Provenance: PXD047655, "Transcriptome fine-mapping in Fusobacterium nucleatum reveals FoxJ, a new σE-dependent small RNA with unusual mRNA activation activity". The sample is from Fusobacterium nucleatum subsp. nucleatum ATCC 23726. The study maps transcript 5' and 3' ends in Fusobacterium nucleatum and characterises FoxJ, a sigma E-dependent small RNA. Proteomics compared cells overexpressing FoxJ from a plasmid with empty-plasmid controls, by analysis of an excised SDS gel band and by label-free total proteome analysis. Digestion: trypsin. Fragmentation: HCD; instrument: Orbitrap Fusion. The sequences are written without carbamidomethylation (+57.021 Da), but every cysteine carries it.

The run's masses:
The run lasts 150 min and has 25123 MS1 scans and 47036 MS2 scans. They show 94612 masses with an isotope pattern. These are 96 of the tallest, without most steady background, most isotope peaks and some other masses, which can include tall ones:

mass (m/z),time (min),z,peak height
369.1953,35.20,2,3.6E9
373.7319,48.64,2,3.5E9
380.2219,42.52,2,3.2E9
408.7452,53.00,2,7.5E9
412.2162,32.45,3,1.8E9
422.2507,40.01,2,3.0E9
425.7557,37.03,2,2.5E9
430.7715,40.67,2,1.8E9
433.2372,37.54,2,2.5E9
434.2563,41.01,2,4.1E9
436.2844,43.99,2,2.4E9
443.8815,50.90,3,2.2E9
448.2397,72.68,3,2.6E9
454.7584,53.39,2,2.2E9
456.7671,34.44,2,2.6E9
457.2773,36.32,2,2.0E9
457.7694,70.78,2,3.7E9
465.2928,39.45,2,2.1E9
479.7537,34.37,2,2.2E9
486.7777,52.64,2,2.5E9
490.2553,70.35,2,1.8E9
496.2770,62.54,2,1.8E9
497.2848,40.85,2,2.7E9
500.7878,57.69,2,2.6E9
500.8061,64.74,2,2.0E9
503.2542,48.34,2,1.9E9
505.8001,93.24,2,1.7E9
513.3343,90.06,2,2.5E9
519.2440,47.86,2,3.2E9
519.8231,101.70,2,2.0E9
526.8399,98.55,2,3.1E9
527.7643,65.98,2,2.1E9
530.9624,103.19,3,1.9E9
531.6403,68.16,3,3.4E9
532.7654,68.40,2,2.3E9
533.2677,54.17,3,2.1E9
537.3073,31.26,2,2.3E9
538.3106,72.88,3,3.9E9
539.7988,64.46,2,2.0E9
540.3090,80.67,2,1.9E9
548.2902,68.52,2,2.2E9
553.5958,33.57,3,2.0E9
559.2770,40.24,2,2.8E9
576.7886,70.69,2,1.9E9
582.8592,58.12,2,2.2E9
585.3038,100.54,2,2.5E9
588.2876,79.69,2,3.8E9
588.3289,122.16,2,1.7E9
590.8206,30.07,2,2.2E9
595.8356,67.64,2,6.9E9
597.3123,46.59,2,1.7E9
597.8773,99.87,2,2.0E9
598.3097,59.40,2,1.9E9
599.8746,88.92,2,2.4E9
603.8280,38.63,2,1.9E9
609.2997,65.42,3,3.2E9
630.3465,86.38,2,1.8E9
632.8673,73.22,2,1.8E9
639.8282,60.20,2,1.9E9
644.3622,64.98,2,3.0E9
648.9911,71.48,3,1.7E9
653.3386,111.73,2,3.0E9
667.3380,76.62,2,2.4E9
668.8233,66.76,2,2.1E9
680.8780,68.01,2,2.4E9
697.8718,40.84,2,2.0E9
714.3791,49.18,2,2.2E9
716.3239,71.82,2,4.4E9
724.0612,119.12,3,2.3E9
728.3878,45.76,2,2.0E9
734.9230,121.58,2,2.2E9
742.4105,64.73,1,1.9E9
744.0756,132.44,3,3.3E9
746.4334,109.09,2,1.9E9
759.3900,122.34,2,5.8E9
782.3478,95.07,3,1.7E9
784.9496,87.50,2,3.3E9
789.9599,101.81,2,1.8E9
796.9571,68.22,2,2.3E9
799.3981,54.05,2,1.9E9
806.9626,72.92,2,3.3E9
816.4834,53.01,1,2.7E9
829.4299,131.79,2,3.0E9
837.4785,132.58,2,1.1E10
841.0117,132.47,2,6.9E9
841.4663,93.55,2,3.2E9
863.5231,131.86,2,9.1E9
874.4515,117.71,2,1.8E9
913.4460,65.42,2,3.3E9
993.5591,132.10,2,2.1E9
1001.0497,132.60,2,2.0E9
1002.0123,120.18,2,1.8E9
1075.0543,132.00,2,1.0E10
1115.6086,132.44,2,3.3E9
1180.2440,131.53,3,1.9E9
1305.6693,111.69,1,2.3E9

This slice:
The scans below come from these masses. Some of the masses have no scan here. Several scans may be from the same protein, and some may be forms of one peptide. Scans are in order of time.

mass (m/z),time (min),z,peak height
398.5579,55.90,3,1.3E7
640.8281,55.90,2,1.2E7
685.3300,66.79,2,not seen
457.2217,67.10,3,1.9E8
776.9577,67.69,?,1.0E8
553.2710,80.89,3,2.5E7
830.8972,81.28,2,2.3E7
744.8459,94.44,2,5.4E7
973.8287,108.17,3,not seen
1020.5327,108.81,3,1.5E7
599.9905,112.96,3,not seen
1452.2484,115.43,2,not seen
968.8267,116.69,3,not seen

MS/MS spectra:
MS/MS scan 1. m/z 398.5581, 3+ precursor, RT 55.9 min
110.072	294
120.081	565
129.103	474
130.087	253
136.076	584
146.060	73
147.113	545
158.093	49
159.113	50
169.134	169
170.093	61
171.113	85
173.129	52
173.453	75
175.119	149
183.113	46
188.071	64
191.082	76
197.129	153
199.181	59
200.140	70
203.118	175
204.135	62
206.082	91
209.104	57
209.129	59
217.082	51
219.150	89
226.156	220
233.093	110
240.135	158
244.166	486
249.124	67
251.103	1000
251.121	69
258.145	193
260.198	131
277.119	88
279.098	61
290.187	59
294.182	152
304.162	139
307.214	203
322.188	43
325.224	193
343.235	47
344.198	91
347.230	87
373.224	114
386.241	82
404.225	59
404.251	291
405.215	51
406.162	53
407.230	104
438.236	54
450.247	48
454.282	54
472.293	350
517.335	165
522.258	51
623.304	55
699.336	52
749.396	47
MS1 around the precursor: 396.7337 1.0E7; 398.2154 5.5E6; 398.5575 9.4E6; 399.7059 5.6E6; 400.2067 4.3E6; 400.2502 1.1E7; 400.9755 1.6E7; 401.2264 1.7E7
Possible identities:
1. KPVFVTDYPK (firm)
Protein: Asparagine--tRNA ligase (asnS, Q8RH70)
Explained peaks: 120.08 (immonium F), 129.10 (y1-18), 130.09 (y1-17), 136.08 (immonium Y), 147.11 (y1), 209.13 (b2-17), 226.16 (b2), 244.17 (y2), 307.21 (b3-18), 325.22 (b3), 344.20 (PVF internal), 407.23 (y3), 454.28 (b4-18), 472.29 (b4), 522.26 (y4), 623.30 (y5)

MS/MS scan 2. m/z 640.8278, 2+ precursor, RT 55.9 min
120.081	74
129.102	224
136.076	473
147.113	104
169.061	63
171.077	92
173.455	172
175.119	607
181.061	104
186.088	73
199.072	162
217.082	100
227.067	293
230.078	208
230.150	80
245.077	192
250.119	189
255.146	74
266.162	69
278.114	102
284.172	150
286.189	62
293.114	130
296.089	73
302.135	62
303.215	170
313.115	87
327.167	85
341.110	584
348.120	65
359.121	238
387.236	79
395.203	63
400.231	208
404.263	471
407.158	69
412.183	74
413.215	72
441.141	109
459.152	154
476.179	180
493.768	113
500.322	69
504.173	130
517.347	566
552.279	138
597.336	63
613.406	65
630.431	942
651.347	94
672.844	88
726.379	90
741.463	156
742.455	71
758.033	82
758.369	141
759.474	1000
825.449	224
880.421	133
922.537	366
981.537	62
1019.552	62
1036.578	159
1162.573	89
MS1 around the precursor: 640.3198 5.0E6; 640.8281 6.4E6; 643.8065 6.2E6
Possible identities:
1. EDNYELLTKR (firm)
Protein: Asparagine--tRNA ligase (asnS, Q8RH70)
Explained peaks: 136.08 (immonium Y), 175.12 (y1), 217.08 (a2), 227.07 (b2-18), 230.08 (DN internal), 230.15 (TK internal), 245.08 (b2), 250.12 (NY-28 internal), 278.11 (NY internal), 286.19 (y2-17), 293.11 (YE internal), 303.22 (y2), 341.11 (b3-18), 359.12 (b3), 387.24 (y3-17), 404.26 (y3), 407.16 (NYE internal), 500.32 (y4-17), 504.17 (b4-18), 517.35 (y4), 613.41 (y5-17), 630.43 (y5), 741.46 (y6-18), 742.46 (y6-17), 759.47 (y6), 922.54 (y7), 1019.55 (y8-17), 1036.58 (y8)
Probably mixed in: ANDGVVEAIEHK [z=2] - 147.11 (y1), 186.09 (b2), 284.17 (y2), 413.22 (y3), 597.34 (y5), 726.38 (y6), 825.45 (y7), 981.54 (y9)

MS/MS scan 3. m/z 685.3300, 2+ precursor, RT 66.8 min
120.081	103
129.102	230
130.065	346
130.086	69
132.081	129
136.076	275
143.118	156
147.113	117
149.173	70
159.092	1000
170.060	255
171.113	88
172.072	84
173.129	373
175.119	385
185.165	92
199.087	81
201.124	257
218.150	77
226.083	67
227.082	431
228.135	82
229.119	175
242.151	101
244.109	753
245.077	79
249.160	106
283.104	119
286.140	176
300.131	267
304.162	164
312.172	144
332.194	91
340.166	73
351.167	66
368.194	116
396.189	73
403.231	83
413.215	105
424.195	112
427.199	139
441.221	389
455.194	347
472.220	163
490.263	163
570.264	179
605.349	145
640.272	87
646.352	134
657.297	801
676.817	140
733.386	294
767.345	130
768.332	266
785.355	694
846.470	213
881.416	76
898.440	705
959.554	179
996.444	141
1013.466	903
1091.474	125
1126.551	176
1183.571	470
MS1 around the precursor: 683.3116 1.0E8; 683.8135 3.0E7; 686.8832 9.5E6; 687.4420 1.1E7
Possible identities:
1. WGIDLQSEHER (firm)
Protein: Asparagine--tRNA ligase (asnS, Q8RH70)
Explained peaks: 143.12 (GI-28 internal), 159.09 (immonium W), 171.11 (GI internal), 175.12 (y1), 201.12 (ID-28 internal), 229.12 (ID internal), 242.15 (LQ internal), 244.11 (b2), 286.14 (GID internal), 304.16 (y2), 424.20 (y3-17), 441.22 (y3), 472.22 (b4), 570.26 (y4), 640.27 (y5-17), 657.30 (y5), 676.82 (prec-17(2+)), 767.35 (y6-18), 768.33 (y6-17), 785.36 (y6), 881.42 (y7-17), 898.44 (y7), 996.44 (y8-17), 1013.47 (y8), 1126.55 (y9), 1183.57 (y10)

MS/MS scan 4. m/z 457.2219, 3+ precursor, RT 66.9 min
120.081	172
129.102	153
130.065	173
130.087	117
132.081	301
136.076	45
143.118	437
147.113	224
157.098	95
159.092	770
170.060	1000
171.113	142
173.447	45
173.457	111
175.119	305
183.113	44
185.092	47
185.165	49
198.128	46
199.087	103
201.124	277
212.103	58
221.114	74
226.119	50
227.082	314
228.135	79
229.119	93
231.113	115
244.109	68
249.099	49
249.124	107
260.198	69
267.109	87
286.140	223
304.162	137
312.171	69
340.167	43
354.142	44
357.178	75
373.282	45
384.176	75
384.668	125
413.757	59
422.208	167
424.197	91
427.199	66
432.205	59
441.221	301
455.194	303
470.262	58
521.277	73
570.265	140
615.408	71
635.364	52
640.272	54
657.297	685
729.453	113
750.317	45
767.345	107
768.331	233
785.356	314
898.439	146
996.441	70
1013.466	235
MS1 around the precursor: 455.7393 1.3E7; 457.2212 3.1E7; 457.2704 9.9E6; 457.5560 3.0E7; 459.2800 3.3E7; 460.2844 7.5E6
Same neutral mass as scan 3, at another charge and at about the same time. Recurring here: scan 3's y1, y2, y3, y4, y5, y6, y7 and y8.
Possible identities:
1. WGIDLQSEHER (firm)
Protein: Asparagine--tRNA ligase (asnS, Q8RH70)
Explained peaks: 159.09 (immonium W), 175.12 (y1), 221.11 (y3(2+)), 244.11 (b2), 286.14 (GID internal), 304.16 (y2), 354.14 (SEH internal), 357.18 (DLQ internal), 384.18 (y6-18(2+)), 384.67 (y6-17(2+)), 424.20 (y3-17), 441.22 (y3), 470.26 (IDLQ internal), 570.27 (y4), 640.27 (y5-17), 657.30 (y5), 767.35 (y6-18), 768.33 (y6-17), 785.36 (y6), 898.44 (y7), 996.44 (y8-17), 1013.47 (y8)

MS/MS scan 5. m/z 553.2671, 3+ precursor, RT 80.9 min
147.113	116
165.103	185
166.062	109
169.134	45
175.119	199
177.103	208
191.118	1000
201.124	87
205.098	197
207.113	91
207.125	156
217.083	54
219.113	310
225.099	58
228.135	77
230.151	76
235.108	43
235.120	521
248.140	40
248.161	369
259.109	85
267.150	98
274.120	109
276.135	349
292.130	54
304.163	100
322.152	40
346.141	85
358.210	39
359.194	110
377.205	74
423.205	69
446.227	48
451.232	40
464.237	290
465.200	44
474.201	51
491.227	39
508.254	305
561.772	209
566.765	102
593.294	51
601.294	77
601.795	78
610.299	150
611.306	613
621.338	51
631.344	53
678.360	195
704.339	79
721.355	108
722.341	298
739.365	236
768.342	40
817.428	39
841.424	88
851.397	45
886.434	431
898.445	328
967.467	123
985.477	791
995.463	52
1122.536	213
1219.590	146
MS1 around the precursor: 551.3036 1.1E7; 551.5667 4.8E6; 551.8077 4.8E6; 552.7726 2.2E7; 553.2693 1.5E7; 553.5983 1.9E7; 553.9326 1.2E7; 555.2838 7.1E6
Possible identities:
1. FGSFPHSGYGLGFER (good)
Protein: Asparagine--tRNA ligase (asnS, Q8RH70)
Explained peaks: 175.12 (y1), 177.10 (a2), 205.10 (b2), 228.14 (GLG internal), 274.12 (b3-18), 292.13 (b3), 304.16 (y2), 322.15 (PHS internal), 451.23 (y3), 491.23 (y4-17), 508.25 (y4), 561.77 (y10(2+)), 566.77 (b11-18(2+)), 601.29 (y11-18(2+)), 601.80 (y11-18(2+) iso1), 610.30 (y11(2+)), 621.34 (y5), 678.36 (y6), 841.42 (y7), 898.45 (y8), 967.47 (y9-18), 985.48 (y9), 1122.54 (y10), 1219.59 (y11)

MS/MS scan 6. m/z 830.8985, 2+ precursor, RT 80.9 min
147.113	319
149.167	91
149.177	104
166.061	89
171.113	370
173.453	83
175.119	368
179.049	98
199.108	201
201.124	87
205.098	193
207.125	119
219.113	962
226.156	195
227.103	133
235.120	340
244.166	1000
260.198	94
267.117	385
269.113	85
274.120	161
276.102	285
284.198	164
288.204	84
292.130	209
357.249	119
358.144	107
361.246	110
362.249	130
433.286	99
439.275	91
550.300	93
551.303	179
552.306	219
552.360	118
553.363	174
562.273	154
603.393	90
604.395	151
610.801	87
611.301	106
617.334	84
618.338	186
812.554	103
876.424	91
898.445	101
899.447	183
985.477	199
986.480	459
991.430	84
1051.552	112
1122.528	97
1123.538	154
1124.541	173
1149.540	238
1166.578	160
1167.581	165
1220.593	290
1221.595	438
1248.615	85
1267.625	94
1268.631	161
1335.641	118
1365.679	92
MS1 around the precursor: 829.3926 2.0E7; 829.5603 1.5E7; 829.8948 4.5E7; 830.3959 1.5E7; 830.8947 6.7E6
Possible identities:
1. FGSFPHSGYGLGFER picked at isotope +3 (good)
Protein: Asparagine--tRNA ligase (asnS, Q8RH70)
Explained peaks: 175.12 (y1), 205.10 (b2), 274.12 (b3-18), 292.13 (b3), 898.45 (y8), 899.45 (y8 iso1), 985.48 (y9), 986.48 (y9 iso1), 1122.53 (y10), 1123.54 (y10 iso1), 1124.54 (y10 iso2)

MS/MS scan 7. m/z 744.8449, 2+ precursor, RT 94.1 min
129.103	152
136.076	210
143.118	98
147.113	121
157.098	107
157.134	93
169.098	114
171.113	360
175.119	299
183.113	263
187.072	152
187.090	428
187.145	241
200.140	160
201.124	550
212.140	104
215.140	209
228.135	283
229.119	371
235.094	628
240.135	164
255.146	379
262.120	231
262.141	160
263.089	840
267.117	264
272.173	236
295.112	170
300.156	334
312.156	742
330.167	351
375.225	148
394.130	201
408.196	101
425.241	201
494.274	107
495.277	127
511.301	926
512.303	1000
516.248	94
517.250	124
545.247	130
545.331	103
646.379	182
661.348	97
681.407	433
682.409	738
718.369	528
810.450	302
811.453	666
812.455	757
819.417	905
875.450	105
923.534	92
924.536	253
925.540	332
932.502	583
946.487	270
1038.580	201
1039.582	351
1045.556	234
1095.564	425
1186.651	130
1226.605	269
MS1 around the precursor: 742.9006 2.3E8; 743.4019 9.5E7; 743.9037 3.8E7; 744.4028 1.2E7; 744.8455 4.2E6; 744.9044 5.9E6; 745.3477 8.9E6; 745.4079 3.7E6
Possible identities:
1. MMMYLTGMQNIR (firm)
Protein: Asparagine--tRNA ligase (asnS, Q8RH70)
Explained peaks: 136.08 (immonium Y), 175.12 (y1), 235.09 (a2), 263.09 (b2), 394.13 (b3), 408.20 (MYL internal), 661.35 (y5), 718.37 (y6), 819.42 (y7), 932.50 (y8), 1095.56 (y9), 1226.61 (y10)
Probably mixed in: DLTIVANDTGLIDK [z=2] - 147.11 (y1), 229.12 (b2), 262.14 (y2), 330.17 (b3), 375.23 (y3), 545.33 (y5), 646.38 (y6), 875.45 (y8), 946.49 (y9), 1045.56 (y10)

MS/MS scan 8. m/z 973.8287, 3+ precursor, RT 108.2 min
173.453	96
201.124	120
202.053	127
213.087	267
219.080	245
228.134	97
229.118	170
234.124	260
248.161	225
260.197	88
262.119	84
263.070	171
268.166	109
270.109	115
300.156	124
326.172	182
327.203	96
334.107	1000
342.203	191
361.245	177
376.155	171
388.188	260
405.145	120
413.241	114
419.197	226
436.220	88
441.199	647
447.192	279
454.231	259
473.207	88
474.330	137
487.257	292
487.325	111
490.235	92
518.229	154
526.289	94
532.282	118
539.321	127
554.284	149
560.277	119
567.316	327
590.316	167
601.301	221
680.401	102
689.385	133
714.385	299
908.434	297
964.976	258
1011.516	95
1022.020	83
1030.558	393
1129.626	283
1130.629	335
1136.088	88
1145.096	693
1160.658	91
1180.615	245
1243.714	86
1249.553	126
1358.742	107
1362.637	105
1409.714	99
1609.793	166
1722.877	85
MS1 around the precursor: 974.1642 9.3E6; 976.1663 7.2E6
Possible identities:
1. AM[Oxidation]DLLAPGIGEIIGGSQREDNYELLTK (good)
Protein: Asparagine--tRNA ligase (asnS, Q8RH70)
Explained peaks: 219.08 (b2), 228.13 (GIG internal), 248.16 (y2), 268.17 (PGI internal), 270.11 (b3-64), 300.16 (IGE internal), 334.11 (b3), 342.20 (DLL internal), 361.25 (y3), 376.16 (M[Oxidation]DL internal), 413.24 (DLLA internal), 419.20 (a4), 447.19 (b4), 454.23 (PGIGE internal), 474.33 (y4), 532.28 (a5), 560.28 (b5), 567.32 (b6-64), 1011.52 (y18(2+)), 1136.09 (y21-18(2+)), 1145.10 (y21(2+)), 1180.62 (y22(2+)), 1609.79 (y14), 1722.88 (y15)

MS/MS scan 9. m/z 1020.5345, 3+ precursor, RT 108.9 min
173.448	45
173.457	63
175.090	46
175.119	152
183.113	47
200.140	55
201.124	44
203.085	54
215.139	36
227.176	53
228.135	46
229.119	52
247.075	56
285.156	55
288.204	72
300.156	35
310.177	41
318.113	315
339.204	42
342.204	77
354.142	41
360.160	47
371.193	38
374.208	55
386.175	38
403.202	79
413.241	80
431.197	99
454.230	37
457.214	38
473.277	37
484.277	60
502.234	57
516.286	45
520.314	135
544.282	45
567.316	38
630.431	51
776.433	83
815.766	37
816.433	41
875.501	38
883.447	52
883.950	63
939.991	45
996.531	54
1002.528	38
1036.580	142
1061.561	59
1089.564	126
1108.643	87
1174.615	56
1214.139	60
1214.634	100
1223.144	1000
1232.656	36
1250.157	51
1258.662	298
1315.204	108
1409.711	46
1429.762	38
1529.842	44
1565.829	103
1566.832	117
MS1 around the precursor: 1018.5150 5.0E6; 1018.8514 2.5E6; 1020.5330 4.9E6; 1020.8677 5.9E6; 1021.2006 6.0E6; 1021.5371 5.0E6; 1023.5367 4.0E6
Compared with scan 2, the neutral mass is about 1778.94 Da heavier. Recurring here: scan 2's y1, y5 and y8.
Possible identities:
1. AMDLLAPGIGEIIGGSQREDNYELLTKR (good)
Protein: Asparagine--tRNA ligase (asnS, Q8RH70)
Explained peaks: 175.09 (a2), 175.12 (y1), 201.12 (DL-28 internal), 203.09 (b2), 215.14 (LT internal), 227.18 (LL internal), 228.14 (GIG internal), 229.12 (DL internal), 247.08 (MD internal), 300.16 (IGE internal), 318.11 (b3), 339.20 (LAPG internal), 342.20 (DLL internal), 360.16 (MDL internal), 403.20 (a4), 413.24 (DLLA internal), 431.20 (b4), 454.23 (PGIGE internal), 516.29 (a5), 544.28 (b5), 567.32 (PGIGEI internal), 630.43 (y5), 883.45 (y15(2+)), 883.95 (y15(2+) iso1), 939.99 (y16(2+)), 996.53 (y17(2+)), 1036.58 (y8), 1089.56 (y19(2+)), 1174.62 (y21(2+)), 1214.14 (y22-18(2+)), 1214.63 (y22-17(2+)), 1223.14 (y22(2+)), 1250.16 (y23-17(2+)), 1258.66 (y23(2+)), 1315.20 (y24(2+))

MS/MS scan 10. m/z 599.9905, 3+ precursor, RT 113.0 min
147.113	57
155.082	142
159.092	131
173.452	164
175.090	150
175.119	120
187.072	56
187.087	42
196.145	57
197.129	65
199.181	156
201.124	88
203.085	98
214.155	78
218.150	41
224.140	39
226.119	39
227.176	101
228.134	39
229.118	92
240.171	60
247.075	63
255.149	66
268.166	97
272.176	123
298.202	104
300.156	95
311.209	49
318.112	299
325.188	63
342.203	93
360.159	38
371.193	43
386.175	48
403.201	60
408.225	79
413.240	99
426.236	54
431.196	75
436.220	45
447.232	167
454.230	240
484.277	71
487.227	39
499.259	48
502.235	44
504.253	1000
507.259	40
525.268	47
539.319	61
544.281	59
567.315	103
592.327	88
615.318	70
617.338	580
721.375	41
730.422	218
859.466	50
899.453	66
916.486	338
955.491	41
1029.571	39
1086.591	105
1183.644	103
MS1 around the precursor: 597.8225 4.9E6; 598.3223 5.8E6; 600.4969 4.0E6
Compared with scan 9, the neutral mass is about 1261.63 Da lighter. Recurring here: that scan's b2, b3, b4, b5 and y1. Moved by the same mass, divided by the ion's charge: that scan's y22(2+) to 592.33 (y12(2+) here).
Possible identities:
1. AMDLLAPGIGEIIGGSQR (firm)
Protein: Asparagine--tRNA ligase (asnS, Q8RH70)
Explained peaks: 155.08 (PG internal), 175.09 (a2), 175.12 (y1), 187.07 (GE internal), 199.18 (LL-28 internal), 201.12 (DL-28 internal), 203.09 (b2), 226.12 (APG internal), 227.18 (LL internal), 228.13 (GIG internal), 229.12 (DL internal), 247.08 (MD internal), 268.17 (PGI internal), 300.16 (IGE internal), 318.11 (b3), 325.19 (PGIG internal), 342.20 (DLL internal), 360.16 (MDL internal), 403.20 (a4), 413.24 (DLLA internal), 431.20 (b4), 447.23 (y4), 454.23 (PGIGE internal), 487.23 (y5-17), 504.25 (y5), 544.28 (b5), 567.32 (PGIGEI internal), 592.33 (y12(2+)), 615.32 (b6), 617.34 (y6), 730.42 (y7), 859.47 (y8), 899.45 (y9-17), 916.49 (y9), 1029.57 (y10), 1086.59 (y11), 1183.64 (y12)

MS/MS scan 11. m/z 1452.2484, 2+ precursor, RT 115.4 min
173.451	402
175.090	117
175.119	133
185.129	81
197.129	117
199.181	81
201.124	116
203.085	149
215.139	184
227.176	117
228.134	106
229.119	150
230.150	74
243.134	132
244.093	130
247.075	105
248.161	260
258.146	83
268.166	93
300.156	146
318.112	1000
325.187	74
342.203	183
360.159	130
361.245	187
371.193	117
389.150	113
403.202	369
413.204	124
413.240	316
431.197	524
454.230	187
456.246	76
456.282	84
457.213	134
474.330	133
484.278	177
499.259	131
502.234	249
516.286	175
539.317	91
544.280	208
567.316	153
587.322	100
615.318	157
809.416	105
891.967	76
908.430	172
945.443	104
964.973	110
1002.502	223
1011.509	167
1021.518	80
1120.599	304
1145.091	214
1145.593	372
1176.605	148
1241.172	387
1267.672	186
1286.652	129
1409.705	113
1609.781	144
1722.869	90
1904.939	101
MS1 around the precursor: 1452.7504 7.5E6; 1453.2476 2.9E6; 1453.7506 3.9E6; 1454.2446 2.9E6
Relative to scan 8, this peptide measures about 15.98 Da lighter. The peaks in common include that scan's y2, y3, y4, y14, y15, y18(2+) and y21(2+).
Possible identities:
1. AMDLLAPGIGEIIGGSQREDNYELLTK (good)
Protein: Asparagine--tRNA ligase (asnS, Q8RH70)
Explained peaks: 175.09 (a2), 203.09 (b2), 228.13 (GIG internal), 230.15 (y2-18), 248.16 (y2), 268.17 (PGI internal), 300.16 (IGE internal), 318.11 (b3), 325.19 (PGIG internal), 342.20 (DLL internal), 360.16 (MDL internal), 361.25 (y3), 403.20 (a4), 413.24 (DLLA internal), 431.20 (b4), 454.23 (PGIGE internal), 474.33 (y4), 516.29 (a5), 544.28 (b5), 567.32 (PGIGEI internal), 587.32 (a6), 615.32 (b6), 1002.50 (y18-18(2+)), 1011.51 (y18(2+)), 1145.09 (y21(2+)), 1145.59 (y21(2+) iso1), 1609.78 (y14), 1722.87 (y15)

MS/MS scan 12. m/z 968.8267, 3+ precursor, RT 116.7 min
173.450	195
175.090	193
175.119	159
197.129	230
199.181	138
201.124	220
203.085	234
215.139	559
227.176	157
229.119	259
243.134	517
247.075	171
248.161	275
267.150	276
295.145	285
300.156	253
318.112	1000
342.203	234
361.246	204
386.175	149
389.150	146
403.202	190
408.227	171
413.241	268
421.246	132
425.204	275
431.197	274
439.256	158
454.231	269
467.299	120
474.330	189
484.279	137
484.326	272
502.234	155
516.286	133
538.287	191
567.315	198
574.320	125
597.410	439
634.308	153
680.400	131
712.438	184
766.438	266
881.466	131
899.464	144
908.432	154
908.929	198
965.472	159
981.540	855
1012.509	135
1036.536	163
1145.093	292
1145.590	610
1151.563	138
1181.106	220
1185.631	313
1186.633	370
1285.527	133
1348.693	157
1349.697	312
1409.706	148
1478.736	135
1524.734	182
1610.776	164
Compared with scan 11, the neutral mass is about 0.98 Da heavier. Recurring here: that scan's b2, b3, b4, y2, y3 and y4. Moved by the same mass, divided by the ion's charge: scan 11's y14 to 1610.78, y21(2+) to 1145.59.
Possible identities:
1. AMDLLAPGIGEIIGGSQREDN[Deamidated]YELLTK (firm)
Protein: Asparagine--tRNA ligase (asnS, Q8RH70)
Explained peaks: 175.09 (a2), 203.09 (b2), 248.16 (y2), 300.16 (IGE internal), 318.11 (b3), 342.20 (DLL internal), 361.25 (y3), 403.20 (a4), 413.24 (DLLA internal), 431.20 (b4), 454.23 (PGIGE internal), 474.33 (y4), 567.32 (PGIGEI internal), 766.44 (y6), 881.47 (y7), 1012.51 (b20(2+)), 1145.59 (y21(2+)), 1151.56 (b22(2+)), 1181.11 (y22(2+)), 1409.71 (y11), 1610.78 (y14)

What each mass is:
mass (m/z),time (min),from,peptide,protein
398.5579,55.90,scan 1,KPVFVTDYPK,asnS
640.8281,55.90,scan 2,EDNYELLTKR,asnS
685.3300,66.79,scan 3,WGIDLQSEHER,asnS
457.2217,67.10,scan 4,WGIDLQSEHER,asnS
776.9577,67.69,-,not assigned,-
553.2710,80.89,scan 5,FGSFPHSGYGLGFER,asnS
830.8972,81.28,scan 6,FGSFPHSGYGLGFER picked at isotope +3,asnS
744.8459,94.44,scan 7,MMMYLTGMQNIR,asnS
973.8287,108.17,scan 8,AM[Oxidation]DLLAPGIGEIIGGSQREDNYELLTK,asnS
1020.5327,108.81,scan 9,AMDLLAPGIGEIIGGSQREDNYELLTKR,asnS
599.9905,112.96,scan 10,AMDLLAPGIGEIIGGSQR,asnS
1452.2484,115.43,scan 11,AMDLLAPGIGEIIGGSQREDNYELLTK,asnS
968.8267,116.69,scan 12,AMDLLAPGIGEIIGGSQREDN[Deamidated]YELLTK,asnS

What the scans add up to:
- Scans 1, 2, 3, 4, 5, 6, 7, 8, 9, 10, 11 and 12: 8 peptides of Asparagine--tRNA ligase (asnS, Q8RH70). These scans cover residues 328-338, 347-356, 374-401 and 421-447 of its 461 residues.